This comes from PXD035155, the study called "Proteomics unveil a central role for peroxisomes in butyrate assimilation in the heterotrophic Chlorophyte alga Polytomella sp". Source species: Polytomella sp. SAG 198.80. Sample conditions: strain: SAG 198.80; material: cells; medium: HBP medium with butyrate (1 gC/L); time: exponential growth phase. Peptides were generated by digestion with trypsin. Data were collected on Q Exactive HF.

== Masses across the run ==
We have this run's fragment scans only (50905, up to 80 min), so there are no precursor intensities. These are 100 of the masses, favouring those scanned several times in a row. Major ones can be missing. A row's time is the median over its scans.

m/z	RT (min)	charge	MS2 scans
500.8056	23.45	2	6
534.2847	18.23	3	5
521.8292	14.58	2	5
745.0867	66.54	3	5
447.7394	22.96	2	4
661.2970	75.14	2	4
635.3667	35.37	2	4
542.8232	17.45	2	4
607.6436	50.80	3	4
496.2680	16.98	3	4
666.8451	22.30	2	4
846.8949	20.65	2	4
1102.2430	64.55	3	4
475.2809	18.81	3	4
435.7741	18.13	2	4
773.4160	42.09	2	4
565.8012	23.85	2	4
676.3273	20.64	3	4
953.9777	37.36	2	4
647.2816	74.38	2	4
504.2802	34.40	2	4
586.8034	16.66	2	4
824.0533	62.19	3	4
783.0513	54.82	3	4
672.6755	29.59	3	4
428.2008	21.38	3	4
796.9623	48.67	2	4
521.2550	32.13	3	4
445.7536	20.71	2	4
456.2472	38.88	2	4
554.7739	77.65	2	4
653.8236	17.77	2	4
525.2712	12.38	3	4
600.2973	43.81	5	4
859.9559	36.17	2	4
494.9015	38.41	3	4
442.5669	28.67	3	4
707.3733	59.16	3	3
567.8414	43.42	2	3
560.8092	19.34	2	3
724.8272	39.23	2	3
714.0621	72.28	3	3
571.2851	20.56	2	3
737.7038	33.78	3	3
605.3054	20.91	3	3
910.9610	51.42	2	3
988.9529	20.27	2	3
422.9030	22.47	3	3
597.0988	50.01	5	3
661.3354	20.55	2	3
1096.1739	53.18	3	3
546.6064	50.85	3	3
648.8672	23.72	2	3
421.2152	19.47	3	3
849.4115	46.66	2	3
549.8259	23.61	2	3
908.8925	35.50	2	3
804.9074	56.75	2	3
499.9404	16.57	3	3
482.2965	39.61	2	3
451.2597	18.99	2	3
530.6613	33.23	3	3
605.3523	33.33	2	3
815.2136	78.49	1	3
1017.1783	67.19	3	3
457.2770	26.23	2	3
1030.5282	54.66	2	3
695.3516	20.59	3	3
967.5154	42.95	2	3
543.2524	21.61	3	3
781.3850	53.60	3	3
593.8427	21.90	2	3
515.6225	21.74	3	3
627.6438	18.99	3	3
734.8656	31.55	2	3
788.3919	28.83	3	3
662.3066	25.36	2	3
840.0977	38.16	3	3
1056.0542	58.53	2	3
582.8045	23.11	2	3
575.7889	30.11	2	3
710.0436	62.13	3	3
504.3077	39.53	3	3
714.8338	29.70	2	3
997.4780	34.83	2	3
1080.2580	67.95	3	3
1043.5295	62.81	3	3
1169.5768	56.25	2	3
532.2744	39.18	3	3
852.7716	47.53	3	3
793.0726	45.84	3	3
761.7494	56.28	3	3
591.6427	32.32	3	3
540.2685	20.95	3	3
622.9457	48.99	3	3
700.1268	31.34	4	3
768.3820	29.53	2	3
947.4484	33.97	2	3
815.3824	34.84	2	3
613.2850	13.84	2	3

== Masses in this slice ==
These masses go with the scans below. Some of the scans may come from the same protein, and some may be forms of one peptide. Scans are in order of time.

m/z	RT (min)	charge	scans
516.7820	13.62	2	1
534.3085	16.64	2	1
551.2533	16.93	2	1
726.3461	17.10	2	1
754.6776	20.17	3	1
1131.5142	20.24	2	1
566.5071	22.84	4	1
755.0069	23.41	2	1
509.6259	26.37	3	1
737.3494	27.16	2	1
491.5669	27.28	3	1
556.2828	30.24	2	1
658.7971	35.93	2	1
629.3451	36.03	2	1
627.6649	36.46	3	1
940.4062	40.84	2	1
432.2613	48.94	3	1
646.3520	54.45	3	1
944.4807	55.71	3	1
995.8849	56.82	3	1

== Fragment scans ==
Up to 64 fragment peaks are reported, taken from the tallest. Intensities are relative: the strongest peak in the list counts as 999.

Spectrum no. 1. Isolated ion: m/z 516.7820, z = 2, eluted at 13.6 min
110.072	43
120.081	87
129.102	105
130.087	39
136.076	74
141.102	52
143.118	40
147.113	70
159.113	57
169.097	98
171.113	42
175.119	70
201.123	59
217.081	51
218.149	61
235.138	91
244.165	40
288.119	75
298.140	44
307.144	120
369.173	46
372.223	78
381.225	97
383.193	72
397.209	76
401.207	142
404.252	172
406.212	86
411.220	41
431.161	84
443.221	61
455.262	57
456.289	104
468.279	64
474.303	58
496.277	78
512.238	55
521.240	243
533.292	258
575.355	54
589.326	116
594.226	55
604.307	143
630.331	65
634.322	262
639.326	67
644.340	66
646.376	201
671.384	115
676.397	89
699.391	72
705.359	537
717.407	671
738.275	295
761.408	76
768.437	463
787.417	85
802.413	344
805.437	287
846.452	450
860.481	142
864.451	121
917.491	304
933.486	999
Hits:
1. VSEALESVAK (99%)
Protein: tRNA synthetases class I catalytic domain-containing protein (PPAR00522_LOCUS7751, A0A7S0UX92, Polytomella parva)
Fragment matches:
147.113 → y1
218.149 → y2
404.252 → y4
533.292 → y5
646.376 → y6
717.407 → y7
846.452 → y8
933.486 → y9
129.102 → y1-H2O
130.087 → y1-NH3
201.123 → y2-NH3
169.097 → b2-H2O
298.140 → b3-H2O
369.173 → b4-H2O
159.113 → a2
288.119 → internal-SEA

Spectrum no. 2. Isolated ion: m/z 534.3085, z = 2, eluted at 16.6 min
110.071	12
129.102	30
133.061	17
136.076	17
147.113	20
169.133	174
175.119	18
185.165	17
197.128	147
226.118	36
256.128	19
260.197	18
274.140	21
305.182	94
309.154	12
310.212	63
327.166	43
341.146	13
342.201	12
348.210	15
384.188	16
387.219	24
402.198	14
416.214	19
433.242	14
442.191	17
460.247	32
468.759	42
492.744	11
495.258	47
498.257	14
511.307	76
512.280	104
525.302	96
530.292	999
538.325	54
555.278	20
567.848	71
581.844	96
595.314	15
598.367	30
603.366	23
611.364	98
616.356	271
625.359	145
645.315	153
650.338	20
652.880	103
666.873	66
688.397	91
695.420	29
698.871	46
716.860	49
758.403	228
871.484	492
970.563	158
Hits:
1. PVILDPQTGK (99%)
Protein: acetate--CoA ligase (A6XGS5, Polytomella parva)
Fragment matches:
147.113 → y1
305.182 → y3
433.242 → y4
530.292 → y5
645.315 → y6
758.403 → y7
871.484 → y8
970.563 → y9
197.128 → b2
310.212 → b3
538.325 → b5
129.102 → y1-H2O
416.214 → y4-NH3
512.280 → y5-H2O
169.133 → a2
525.302 → p-H2O^2
226.118 → internal-PQ
309.154 → internal-PQT-H2O
327.166 → internal-PQT
341.146 → internal-DPQ
342.201 → internal-ILD
384.188 → internal-PQTG
442.191 → internal-DPQT

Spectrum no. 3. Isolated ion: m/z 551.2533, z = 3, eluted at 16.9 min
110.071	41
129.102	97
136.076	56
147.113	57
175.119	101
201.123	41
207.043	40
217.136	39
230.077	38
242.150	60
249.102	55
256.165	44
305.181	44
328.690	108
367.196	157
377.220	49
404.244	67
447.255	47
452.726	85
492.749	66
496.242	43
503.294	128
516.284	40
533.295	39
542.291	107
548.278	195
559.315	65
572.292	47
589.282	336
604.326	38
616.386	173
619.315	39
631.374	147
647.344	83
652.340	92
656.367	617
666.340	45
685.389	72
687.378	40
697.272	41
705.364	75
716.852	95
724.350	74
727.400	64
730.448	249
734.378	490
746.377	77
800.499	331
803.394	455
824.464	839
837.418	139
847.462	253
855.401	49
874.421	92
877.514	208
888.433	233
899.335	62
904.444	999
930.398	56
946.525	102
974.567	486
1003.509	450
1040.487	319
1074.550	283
Hits:
1. DGGSSSSAVTFNHVMR (90%)
Protein: tRNA synthetases class I catalytic domain-containing protein (PPAR00522_LOCUS7751, A0A7S0UX92, Polytomella parva)
Fragment matches:
175.119 → y1
542.291 → y4
803.394 → y6
904.444 → y7
452.726 → y7^2
1003.509 → y8
1074.550 → y9
230.077 → b3
572.292 → y10-H2O^2
110.071 → imm. H
Probably mixed in: KPFVAIVGGSK/2 at m/z 551.84, with y1 147.113, y5 447.255, y7 631.374, y8 730.448, y9 877.514, y10 974.567

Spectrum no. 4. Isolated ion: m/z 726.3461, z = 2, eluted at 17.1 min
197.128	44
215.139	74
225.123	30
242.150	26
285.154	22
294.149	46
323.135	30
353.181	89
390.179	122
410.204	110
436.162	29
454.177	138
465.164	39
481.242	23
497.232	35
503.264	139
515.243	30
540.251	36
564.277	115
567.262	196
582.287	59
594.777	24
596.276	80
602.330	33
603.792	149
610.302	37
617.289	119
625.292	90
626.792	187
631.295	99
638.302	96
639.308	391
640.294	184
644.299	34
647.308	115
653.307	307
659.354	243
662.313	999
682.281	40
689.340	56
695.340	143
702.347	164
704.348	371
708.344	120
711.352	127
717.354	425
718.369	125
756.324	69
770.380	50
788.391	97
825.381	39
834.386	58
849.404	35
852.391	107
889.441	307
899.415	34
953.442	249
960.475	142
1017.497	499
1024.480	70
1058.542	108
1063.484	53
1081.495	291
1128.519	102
Hits:
1. ELQGATEGVLC[Carbamidomethyl]M[Oxidation]K (99%)
Protein: acetate--CoA ligase (A6XGS5, Polytomella parva)
Fragment matches:
294.149 → y2
454.177 → y3
567.262 → y4
852.391 → y7
953.442 → y8
1024.480 → y9
1081.495 → y10
390.179 → y3-CH4SO
503.264 → y4-CH4SO
602.330 → y5-CH4SO
659.354 → y6-CH4SO
788.391 → y7-CH4SO
834.386 → y7-H2O
889.441 → y8-CH4SO
960.475 → y9-CH4SO
1017.497 → y10-CH4SO
1063.484 → y10-H2O
596.276 → y11-H2O^2
653.307 → y12-NH3^2
225.123 → b2-H2O
353.181 → b3-H2O
410.204 → b4-H2O
481.242 → b5-H2O
582.287 → b6-H2O
215.139 → a2

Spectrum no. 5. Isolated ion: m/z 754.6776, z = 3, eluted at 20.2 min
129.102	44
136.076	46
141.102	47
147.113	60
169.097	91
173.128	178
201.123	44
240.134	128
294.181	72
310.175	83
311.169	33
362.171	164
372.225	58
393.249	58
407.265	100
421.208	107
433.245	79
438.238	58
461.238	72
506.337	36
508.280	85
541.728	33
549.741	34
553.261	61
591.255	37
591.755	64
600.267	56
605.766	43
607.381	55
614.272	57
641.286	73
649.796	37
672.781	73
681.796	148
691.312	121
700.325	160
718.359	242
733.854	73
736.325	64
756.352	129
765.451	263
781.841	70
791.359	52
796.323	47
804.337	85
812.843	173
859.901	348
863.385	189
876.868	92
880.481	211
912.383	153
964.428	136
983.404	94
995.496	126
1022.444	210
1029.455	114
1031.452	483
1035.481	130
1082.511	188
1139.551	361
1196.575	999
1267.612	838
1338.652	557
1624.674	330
Hits:
1. TVNNDHDRFQATYFDQYK (99%)
Protein: acetate--CoA ligase (A6XGS5, Polytomella parva)
Fragment matches:
147.113 → y1
310.175 → y2
438.238 → y3
553.261 → y4
700.325 → y5
863.385 → y6
964.428 → y7
1035.481 → y8
733.854 → y11^2
791.359 → y12^2
859.901 → y13^2
1031.452 → y16^2
201.123 → b2
796.323 → b7
614.272 → b10^2
649.796 → b11^2
781.841 → b13^2
129.102 → y1-H2O
421.208 → y3-NH3
1022.444 → y16-H2O^2
541.728 → b9-NH3^2
605.766 → b10-NH3^2
641.286 → b11-NH3^2
691.312 → b12-H2O^2
173.128 → a2
136.076 → imm. Y
Probably mixed in: APAAGGSDDGTTVFIK/2 at m/z 753.87, with b2 169.097, b3 240.134, b4 311.169, y3 407.265, y5 607.381, y7 765.451, y8 880.481, y9 995.496, y11 1139.551, y12 1196.575, y13 1267.612, y14 1338.652

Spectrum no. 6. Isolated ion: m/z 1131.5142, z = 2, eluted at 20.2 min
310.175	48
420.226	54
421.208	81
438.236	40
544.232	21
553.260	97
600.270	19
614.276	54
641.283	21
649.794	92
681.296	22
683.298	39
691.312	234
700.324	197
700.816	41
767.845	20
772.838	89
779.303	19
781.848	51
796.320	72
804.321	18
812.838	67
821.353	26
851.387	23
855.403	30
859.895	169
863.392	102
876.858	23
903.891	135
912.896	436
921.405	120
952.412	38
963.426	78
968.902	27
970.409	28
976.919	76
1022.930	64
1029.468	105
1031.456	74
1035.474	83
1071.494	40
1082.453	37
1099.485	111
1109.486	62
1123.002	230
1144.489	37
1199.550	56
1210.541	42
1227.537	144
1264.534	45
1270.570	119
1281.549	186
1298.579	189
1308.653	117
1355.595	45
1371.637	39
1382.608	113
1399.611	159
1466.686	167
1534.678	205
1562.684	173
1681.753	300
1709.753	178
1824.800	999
The same neutral mass as scan 5, in a different charge state and at about the same time. Shared peaks include that scan's y2, y3, y4, y5, y6, y8, y13^2 and y16^2.
Hits:
1. TVNNDHDRFQATYFDQYK (99%)
Protein: acetate--CoA ligase (A6XGS5, Polytomella parva)
Fragment matches:
310.175 → y2
438.236 → y3
553.260 → y4
700.324 → y5
863.392 → y6
1035.474 → y8
1466.686 → y11
859.895 → y13^2
1031.456 → y16^2
544.232 → b5
681.296 → b6
796.320 → b7
952.412 → b8
1099.485 → b9
1227.537 → b10
614.276 → b10^2
1298.579 → b11
649.794 → b11^2
1399.611 → b12
1562.684 → b13
781.848 → b13^2
1709.753 → b14
1824.800 → b15
912.896 → b15^2
976.919 → b16^2
421.208 → y3-NH3
683.298 → y5-NH3
851.387 → y13-NH3^2
1022.930 → y16-NH3^2
779.303 → b7-NH3
1082.453 → b9-NH3
1281.549 → b11-NH3
641.283 → b11-NH3^2
1382.608 → b12-NH3
691.312 → b12-H2O^2
772.838 → b13-H2O^2
903.891 → b15-H2O^2
1071.494 → a9
1199.550 → a10
1371.637 → a12
1681.753 → a14
1123.002 → p-NH3^2

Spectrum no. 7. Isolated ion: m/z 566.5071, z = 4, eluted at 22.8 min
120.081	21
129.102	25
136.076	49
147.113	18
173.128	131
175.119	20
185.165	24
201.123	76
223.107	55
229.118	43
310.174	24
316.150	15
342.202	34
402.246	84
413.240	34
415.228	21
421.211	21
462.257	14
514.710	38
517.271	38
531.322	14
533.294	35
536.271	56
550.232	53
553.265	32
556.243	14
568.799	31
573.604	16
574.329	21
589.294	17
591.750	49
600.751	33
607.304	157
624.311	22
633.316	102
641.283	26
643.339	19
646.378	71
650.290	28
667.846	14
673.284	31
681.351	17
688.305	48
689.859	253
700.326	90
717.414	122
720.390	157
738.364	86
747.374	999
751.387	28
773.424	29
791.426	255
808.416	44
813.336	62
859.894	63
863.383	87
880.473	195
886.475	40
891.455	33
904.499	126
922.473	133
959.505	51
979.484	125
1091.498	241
Relative to scan 6, this peptide measures about 0.99 Da heavier. Recurring here: scan 6's y2, y4, y5, y6 and y13^2. Moved by the same mass, divided by the ion's charge: scan 6's b11^2 to 650.290.
Hits:
1. TVN[Deamidated]NDHDRFQATYFDQYK (85%)
2. TVNN[Deamidated]DHDRFQATYFDQYK (10%)
Same sequence; the site is what is uncertain.
Protein: acetate--CoA ligase (A6XGS5, Polytomella parva)
Fragment matches, assuming the first:
147.113 → y1
310.174 → y2
553.265 → y4
700.326 → y5
863.383 → y6
859.894 → y13^2
573.604 → y13^3
688.305 → y16^3
201.123 → b2
316.150 → b3
650.290 → b11^2
129.102 → y1-H2O
421.211 → y3-NH3
641.283 → b11-H2O^2
173.128 → a2
120.081 → imm. F
136.076 → imm. Y

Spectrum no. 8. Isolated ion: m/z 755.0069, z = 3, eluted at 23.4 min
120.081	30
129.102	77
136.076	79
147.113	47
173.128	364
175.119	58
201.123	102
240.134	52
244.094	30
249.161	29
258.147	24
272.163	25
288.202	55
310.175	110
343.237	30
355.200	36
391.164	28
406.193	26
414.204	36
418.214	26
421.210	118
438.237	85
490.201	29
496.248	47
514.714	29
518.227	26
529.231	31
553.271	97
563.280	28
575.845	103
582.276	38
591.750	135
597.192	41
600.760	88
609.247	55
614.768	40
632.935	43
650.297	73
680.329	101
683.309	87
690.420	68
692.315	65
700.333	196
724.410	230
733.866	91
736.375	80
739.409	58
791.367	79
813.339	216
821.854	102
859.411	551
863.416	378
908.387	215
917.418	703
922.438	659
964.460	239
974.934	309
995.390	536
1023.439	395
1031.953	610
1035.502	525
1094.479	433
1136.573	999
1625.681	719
The same neutral mass as scan 7, at another charge. A modification may sit on another residue here, which would move the fragments between the two sites. Recurring here: that scan's b2, b11^2, y1, y2, y4 and y5.
Hits:
1. TVNN[Deamidated]DHDRFQATYFDQYK (98%)
Protein: acetate--CoA ligase (A6XGS5, Polytomella parva)
Fragment matches:
147.113 → y1
310.175 → y2
438.237 → y3
553.271 → y4
700.333 → y5
964.460 → y7
1035.502 → y8
582.276 → y9^2
733.866 → y11^2
791.367 → y12^2
917.418 → y14^2
974.934 → y15^2
1031.953 → y16^2
201.123 → b2
614.768 → b10^2
650.297 → b11^2
129.102 → y1-H2O
421.210 → y3-NH3
683.309 → y5-NH3
1023.439 → y16-NH3^2
692.315 → b12-NH3^2
173.128 → a2
391.164 → internal-FDQ
120.081 → imm. F
136.076 → imm. Y

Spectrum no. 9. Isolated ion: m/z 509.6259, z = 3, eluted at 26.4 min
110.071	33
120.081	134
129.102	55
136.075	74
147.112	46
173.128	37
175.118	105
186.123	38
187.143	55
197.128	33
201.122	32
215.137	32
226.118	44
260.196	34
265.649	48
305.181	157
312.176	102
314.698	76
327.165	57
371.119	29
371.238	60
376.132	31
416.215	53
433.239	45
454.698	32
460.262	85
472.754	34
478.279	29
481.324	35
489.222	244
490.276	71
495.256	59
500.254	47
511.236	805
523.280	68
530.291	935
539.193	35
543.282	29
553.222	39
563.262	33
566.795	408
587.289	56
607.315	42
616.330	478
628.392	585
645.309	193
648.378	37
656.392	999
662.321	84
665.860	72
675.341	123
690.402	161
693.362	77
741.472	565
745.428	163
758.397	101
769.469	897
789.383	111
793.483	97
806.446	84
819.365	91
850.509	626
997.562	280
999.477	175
Compared with scan 2, this peptide measures about 459.25 Da heavier. The peaks in common include that scan's y1, y3, y4, y5 and y7. Moved by the same mass: scan 2's b2 to 656.392 (b6 here), b3 to 769.469 (b7 here).
Hits:
1. FGVRPVILDPQTGK (99%)
Protein: acetate--CoA ligase (A6XGS5, Polytomella parva)
Fragment matches:
147.112 → y1
305.181 → y3
433.239 → y4
530.291 → y5
265.649 → y5^2
758.397 → y7
690.402 → y13^2
460.262 → b4
656.392 → b6
769.469 → b7
129.102 → y1-H2O
186.123 → y2-H2O
416.215 → y4-NH3
628.392 → a6
741.472 → a7
327.165 → internal-PQT
120.081 → imm. F

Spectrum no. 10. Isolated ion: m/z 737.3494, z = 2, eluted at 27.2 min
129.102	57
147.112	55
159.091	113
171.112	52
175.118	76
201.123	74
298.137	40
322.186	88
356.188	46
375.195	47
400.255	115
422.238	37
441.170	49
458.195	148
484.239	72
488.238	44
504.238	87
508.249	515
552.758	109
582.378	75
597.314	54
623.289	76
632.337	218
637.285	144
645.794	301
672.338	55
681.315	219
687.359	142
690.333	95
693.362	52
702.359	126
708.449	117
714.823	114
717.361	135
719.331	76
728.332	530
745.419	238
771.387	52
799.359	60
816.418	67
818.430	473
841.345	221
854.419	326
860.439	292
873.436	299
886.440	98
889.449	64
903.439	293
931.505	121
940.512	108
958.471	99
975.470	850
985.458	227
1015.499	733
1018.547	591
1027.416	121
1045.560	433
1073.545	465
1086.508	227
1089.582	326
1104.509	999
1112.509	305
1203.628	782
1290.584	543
Hits:
1. RDADGYYWITGR via the M+1 peak (65%)
2. other (35%)
Protein: acetate--CoA ligase (A6XGS5, Polytomella parva), if the peptide is right
Fragment matches:
175.118 → y1
632.337 → y5
958.471 → y7
1015.499 → y8
508.249 → y8^2
458.195 → b4
841.345 → b7
1027.416 → b8
1112.509 → y9-H2O
441.170 → b4-NH3
728.332 → p-NH3^2
159.091 → imm. W

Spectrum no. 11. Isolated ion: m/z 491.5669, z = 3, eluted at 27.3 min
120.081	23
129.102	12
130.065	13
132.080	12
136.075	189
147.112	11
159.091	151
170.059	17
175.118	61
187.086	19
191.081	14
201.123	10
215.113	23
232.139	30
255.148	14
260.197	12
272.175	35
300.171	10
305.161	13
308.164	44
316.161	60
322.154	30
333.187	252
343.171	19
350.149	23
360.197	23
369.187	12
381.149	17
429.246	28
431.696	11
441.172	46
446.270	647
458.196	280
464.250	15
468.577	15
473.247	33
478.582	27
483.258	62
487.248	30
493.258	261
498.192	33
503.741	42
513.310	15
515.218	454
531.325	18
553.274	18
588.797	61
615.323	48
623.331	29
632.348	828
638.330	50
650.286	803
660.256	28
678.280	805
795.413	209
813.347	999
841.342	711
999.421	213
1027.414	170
Hits:
1. RDADGYYWITGR (99%)
Protein: acetate--CoA ligase (A6XGS5, Polytomella parva)
Fragment matches:
175.118 → y1
232.139 → y2
333.187 → y3
446.270 → y4
632.348 → y5
795.413 → y6
343.171 → b3
458.196 → b4
515.218 → b5
678.280 → b6
841.342 → b7
1027.414 → b8
215.113 → y2-NH3
316.161 → y3-NH3
429.246 → y4-NH3
615.323 → y5-NH3
308.164 → y5-NH3^2
650.286 → y11-NH3^2
441.172 → b4-NH3
498.192 → b5-NH3
813.347 → a7
999.421 → a8
272.175 → internal-WI-CO
300.171 → internal-WI
322.154 → internal-YW-CO
350.149 → internal-YW
136.075 → imm. Y
159.091 → imm. W

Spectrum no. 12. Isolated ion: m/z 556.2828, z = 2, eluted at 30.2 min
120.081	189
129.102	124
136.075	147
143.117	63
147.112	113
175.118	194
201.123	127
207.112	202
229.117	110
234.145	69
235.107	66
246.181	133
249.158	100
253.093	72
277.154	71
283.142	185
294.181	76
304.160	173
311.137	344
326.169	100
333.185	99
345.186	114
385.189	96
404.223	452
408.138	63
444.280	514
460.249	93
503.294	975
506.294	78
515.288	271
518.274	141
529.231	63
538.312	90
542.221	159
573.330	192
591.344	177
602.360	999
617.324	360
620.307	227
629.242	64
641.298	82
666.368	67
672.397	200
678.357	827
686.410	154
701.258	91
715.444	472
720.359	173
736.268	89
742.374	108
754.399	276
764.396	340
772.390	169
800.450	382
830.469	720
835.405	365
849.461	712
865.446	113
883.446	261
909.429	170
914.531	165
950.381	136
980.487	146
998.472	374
Hits:
1. IDEYFPLSK (90%)
Protein: SPX domain-containing protein (PPAR00522_LOCUS16256, A0A7S0V7X1, Polytomella parva)
Fragment matches:
147.112 → y1
234.145 → y2
444.280 → y4
591.344 → y5
754.399 → y6
883.446 → y7
998.472 → y8
229.117 → b2
129.102 → y1-H2O
573.330 → y5-H2O
865.446 → y7-H2O
201.123 → a2
120.081 → imm. F
136.075 → imm. Y

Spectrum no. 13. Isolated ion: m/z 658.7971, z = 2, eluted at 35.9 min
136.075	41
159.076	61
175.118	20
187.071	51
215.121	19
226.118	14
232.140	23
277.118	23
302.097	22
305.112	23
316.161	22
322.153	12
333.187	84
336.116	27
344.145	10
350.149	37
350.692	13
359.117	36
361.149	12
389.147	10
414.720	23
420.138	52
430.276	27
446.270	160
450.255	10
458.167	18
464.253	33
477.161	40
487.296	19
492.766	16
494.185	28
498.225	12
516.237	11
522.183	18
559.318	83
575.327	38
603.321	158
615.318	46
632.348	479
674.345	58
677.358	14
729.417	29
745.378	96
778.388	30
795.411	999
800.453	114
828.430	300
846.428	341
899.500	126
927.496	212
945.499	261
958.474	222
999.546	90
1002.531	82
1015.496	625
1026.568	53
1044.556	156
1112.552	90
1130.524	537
Compared with scan 11, the neutral mass is about 156.10 Da lighter. The peaks in common include scan 11's y1, y2, y3, y4, y5 and y6. Shifted by that mass: that scan's b3 to 187.071 (b2 here), b4 to 302.097 (b3 here), b5 to 359.117 (b4 here), b6 to 522.183 (b5 here).
Hits:
1. DADGYYWITGR (99%)
Protein: acetate--CoA ligase (A6XGS5, Polytomella parva)
Fragment matches:
175.118 → y1
232.140 → y2
333.187 → y3
446.270 → y4
632.348 → y5
795.411 → y6
958.474 → y7
1015.496 → y8
1130.524 → y9
187.071 → b2
302.097 → b3
359.117 → b4
522.183 → b5
316.161 → y3-NH3
615.318 → y5-NH3
778.388 → y6-NH3
159.076 → a2
494.185 → a5
322.153 → internal-YW-CO
336.116 → internal-DGY
350.149 → internal-YW
136.075 → imm. Y

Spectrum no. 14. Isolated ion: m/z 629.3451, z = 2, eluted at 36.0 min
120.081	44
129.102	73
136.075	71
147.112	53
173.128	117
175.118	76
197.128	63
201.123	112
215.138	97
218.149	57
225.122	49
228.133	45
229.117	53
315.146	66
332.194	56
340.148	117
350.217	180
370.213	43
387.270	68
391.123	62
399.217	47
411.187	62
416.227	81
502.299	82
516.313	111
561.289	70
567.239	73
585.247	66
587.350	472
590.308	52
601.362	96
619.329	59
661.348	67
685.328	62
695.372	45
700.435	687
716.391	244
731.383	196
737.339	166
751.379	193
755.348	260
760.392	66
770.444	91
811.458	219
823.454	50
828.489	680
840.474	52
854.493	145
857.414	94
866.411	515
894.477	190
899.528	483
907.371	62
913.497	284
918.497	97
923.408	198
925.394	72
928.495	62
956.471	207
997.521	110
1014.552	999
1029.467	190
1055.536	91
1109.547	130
Hits:
1. ELDAQLAEIVR via the M+1 peak (99%)
Protein: SPX domain-containing protein (PPAR00522_LOCUS16256, A0A7S0V7X1, Polytomella parva)
Fragment matches:
175.118 → y1
387.270 → y3
516.313 → y4
587.350 → y5
700.435 → y6
828.489 → y7
899.528 → y8
1014.552 → y9
811.458 → y7-NH3
997.521 → y9-NH3
225.122 → b2-H2O
340.148 → b3-H2O
411.187 → b4-H2O
215.138 → a2
201.123 → internal-LD-CO
229.117 → internal-LD

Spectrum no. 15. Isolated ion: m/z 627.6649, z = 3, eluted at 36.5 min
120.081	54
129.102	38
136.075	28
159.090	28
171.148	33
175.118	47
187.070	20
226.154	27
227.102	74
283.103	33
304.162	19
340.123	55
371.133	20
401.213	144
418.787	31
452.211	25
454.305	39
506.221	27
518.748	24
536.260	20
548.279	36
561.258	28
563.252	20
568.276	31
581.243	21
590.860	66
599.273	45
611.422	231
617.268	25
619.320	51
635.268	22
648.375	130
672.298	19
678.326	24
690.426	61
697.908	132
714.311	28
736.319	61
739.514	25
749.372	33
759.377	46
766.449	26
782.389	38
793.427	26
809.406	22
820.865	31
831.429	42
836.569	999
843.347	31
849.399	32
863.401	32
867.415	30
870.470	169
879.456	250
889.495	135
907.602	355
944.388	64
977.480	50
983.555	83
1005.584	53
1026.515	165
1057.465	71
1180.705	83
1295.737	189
Hits:
1. EGGGGEVDSWAPKPLLLR (99%)
Protein: tRNA synthetases class I catalytic domain-containing protein (PPAR00522_LOCUS7751, A0A7S0UX92, Polytomella parva)
Fragment matches:
175.118 → y1
611.422 → y5
739.514 → y6
836.569 → y7
418.787 → y7^2
907.602 → y8
454.305 → y8^2
1180.705 → y10
590.860 → y10^2
1295.737 → y11
648.375 → y11^2
697.908 → y12^2
187.070 → b2
283.103 → b4-H2O
340.123 → b5-H2O
226.154 → internal-PK
159.090 → imm. W

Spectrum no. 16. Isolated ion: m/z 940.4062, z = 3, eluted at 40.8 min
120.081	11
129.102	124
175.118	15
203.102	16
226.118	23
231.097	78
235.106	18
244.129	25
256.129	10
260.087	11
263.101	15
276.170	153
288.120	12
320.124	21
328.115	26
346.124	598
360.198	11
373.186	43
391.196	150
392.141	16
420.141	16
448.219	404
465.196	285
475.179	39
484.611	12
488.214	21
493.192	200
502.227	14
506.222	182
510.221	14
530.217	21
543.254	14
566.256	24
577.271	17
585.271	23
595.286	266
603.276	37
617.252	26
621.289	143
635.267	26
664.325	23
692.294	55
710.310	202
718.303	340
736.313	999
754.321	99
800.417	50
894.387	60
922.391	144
Hits: not identified

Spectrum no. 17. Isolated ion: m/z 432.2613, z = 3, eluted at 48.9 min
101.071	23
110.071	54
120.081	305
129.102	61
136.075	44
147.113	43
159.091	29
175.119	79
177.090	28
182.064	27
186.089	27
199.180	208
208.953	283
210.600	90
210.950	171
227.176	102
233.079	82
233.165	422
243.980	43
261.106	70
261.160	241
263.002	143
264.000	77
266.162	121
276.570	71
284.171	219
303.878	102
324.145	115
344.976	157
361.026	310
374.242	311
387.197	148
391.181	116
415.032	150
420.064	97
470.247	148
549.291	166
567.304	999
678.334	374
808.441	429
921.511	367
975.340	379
Hits:
1. LLFLLQPWHK (99%)
Protein: tRNA synthetases class I catalytic domain-containing protein (PPAR00522_LOCUS7751, A0A7S0UX92, Polytomella parva)
Fragment matches:
147.113 → y1
284.171 → y2
470.247 → y3
567.304 → y4
808.441 → y6
227.176 → b2
374.242 → b3
129.102 → y1-H2O
266.162 → y2-H2O
549.291 → y4-H2O
678.334 → y5-NH3
199.180 → a2
233.165 → internal-LF-CO
261.160 → internal-LF
324.145 → internal-WH
101.071 → imm. Q
110.071 → imm. H
120.081 → imm. F
159.091 → imm. W

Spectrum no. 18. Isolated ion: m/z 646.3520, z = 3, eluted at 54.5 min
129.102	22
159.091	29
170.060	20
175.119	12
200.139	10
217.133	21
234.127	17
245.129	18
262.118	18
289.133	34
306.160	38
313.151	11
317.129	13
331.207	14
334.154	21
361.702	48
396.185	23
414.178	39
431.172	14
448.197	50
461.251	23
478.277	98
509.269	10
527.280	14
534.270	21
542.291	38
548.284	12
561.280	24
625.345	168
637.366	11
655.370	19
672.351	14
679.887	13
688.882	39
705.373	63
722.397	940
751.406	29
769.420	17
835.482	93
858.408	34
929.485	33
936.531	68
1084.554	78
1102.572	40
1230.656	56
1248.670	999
Hits:
1. WFNLKPGSATLPFFGVR (99%)
Protein: acetate--CoA ligase (A6XGS5, Polytomella parva)
Fragment matches:
175.119 → y1
331.207 → y3
478.277 → y4
625.345 → y5
722.397 → y6
361.702 → y6^2
835.482 → y7
936.531 → y8
1248.670 → y12
688.882 → y13^2
334.154 → b2
448.197 → b3
561.280 → b4
1102.572 → b10
461.251 → y4-NH3
705.373 → y6-NH3
1230.656 → y12-H2O
679.887 → y13-H2O^2
431.172 → b3-NH3
672.351 → b5-NH3
1084.554 → b10-H2O
306.160 → a2
217.133 → internal-PF-CO
245.129 → internal-PF
262.118 → internal-FN
313.151 → internal-PGSA
527.280 → internal-PGSATL
548.284 → internal-PFFGV
159.091 → imm. W

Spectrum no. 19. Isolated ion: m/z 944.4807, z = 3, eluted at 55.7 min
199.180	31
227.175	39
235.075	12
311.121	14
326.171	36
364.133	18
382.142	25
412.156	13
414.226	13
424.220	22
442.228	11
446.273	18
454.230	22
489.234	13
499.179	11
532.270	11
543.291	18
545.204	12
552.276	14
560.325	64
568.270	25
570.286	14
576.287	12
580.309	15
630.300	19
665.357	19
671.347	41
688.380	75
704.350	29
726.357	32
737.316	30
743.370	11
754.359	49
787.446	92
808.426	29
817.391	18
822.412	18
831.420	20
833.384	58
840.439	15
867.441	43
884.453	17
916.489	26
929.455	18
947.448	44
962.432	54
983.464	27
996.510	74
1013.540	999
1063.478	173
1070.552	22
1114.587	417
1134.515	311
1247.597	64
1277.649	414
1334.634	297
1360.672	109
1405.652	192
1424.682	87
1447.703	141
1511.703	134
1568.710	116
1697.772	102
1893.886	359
Hits:
1. EAAGLQLALAPVEYASLATEEQTHYR (99%)
Protein: tRNA synthetases class I catalytic domain-containing protein (PPAR00522_LOCUS7751, A0A7S0UX92, Polytomella parva)
Fragment matches:
576.287 → y4
704.350 → y5
833.384 → y6
962.432 → y7
1063.478 → y8
1134.515 → y9
1247.597 → y10
1334.634 → y11
1405.652 → y12
1697.772 → y14
1893.886 → y16
947.448 → y16^2
442.228 → b5
570.286 → b6
424.220 → b5-H2O
552.276 → b6-H2O
665.357 → b7-H2O
326.171 → internal-PVE
489.234 → internal-PVEY
Probably mixed in: LLFSM[Oxidation]YTPEVQNWLK/2 at m/z 942.98, with b2 227.175, y3 446.273, y5 688.380, y6 787.446, y7 916.489, y8 1013.540, y9 1114.587, y10 1277.649, y11 1424.682

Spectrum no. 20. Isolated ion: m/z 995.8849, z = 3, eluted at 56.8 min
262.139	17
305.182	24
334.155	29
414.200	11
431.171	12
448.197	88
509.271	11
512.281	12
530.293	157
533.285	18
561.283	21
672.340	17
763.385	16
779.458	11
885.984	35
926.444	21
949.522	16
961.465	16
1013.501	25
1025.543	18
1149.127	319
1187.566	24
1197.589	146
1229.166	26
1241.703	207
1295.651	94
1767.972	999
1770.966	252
Against scan 18, this peptide measures about 1048.60 Da heavier. Shared peaks include that scan's b2, b3 and b4. Moved by the same mass, divided by the ion's charge: scan 18's y6 to 1770.966 (y16 here), y6^2 to 885.984 (y16^2 here).
Hits:
1. WFNLKPGSATLPFFGVRPVILDPQTGK (90%)
Protein: acetate--CoA ligase (A6XGS5, Polytomella parva)
Fragment matches:
305.182 → y3
530.293 → y5
1770.966 → y16
885.984 → y16^2
1149.127 → y22^2
334.155 → b2
448.197 → b3
561.283 → b4
512.281 → y5-H2O
431.171 → b3-NH3
672.340 → b5-NH3
533.285 → a4
414.200 → internal-PGSAT

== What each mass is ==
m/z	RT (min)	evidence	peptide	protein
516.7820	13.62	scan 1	VSEALESVAK	tRNA synthetases class I catalytic domain-containing protein (A0A7S0UX92)
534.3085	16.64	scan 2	PVILDPQTGK	acetate--CoA ligase (A6XGS5)
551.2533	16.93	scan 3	DGGSSSSAVTFNHVMR	tRNA synthetases class I catalytic domain-containing protein (A0A7S0UX92)
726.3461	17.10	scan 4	ELQGATEGVLC[Carbamidomethyl]M[Oxidation]K	acetate--CoA ligase (A6XGS5)
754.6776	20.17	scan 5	TVNNDHDRFQATYFDQYK	acetate--CoA ligase (A6XGS5)
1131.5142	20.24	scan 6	TVNNDHDRFQATYFDQYK	acetate--CoA ligase (A6XGS5)
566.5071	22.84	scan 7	TVN[Deamidated]NDHDRFQATYFDQYK (site uncertain)	acetate--CoA ligase (A6XGS5)
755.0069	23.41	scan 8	TVNN[Deamidated]DHDRFQATYFDQYK	acetate--CoA ligase (A6XGS5)
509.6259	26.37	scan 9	FGVRPVILDPQTGK	acetate--CoA ligase (A6XGS5)
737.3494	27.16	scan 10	RDADGYYWITGR via the M+1 peak (uncertain)	acetate--CoA ligase (A6XGS5), if the peptide is right
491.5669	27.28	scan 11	RDADGYYWITGR	acetate--CoA ligase (A6XGS5)
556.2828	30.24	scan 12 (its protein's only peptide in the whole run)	IDEYFPLSK	SPX domain-containing protein (A0A7S0V7X1) (rests on one peptide)
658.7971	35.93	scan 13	DADGYYWITGR	acetate--CoA ligase (A6XGS5)
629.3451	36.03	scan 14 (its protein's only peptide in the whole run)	ELDAQLAEIVR via the M+1 peak	SPX domain-containing protein (A0A7S0V7X1) (rests on one peptide)
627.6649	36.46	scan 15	EGGGGEVDSWAPKPLLLR	tRNA synthetases class I catalytic domain-containing protein (A0A7S0UX92)
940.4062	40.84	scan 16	unassigned	-
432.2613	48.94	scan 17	LLFLLQPWHK	tRNA synthetases class I catalytic domain-containing protein (A0A7S0UX92)
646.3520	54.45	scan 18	WFNLKPGSATLPFFGVR	acetate--CoA ligase (A6XGS5)
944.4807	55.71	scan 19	EAAGLQLALAPVEYASLATEEQTHYR	tRNA synthetases class I catalytic domain-containing protein (A0A7S0UX92)
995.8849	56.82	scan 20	WFNLKPGSATLPFFGVRPVILDPQTGK	acetate--CoA ligase (A6XGS5)

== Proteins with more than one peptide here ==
- Scans 1, 3, 15, 17 and 19: 5 peptides of tRNA synthetases class I catalytic domain-containing protein (PPAR00522_LOCUS7751, A0A7S0UX92, Polytomella parva). These scans cover residues 166-175, 589-604, 769-794, 960-969 and 1080-1097 of its 1146 residues.
- Scans 2, 4, 5, 6, 7, 8, 9, 11, 13, 18 and 20: 8 peptides of acetate--CoA ligase (A6XGS5, Polytomella parva). These scans cover residues 20-59, 68-85 and 96-107 of its 239 residues. Scan 10 may belong here too.
- Scans 12 and 14: 2 peptides of SPX domain-containing protein (PPAR00522_LOCUS16256, A0A7S0V7X1, Polytomella parva). These scans cover residues 67-77 and 309-317 of its 867 residues.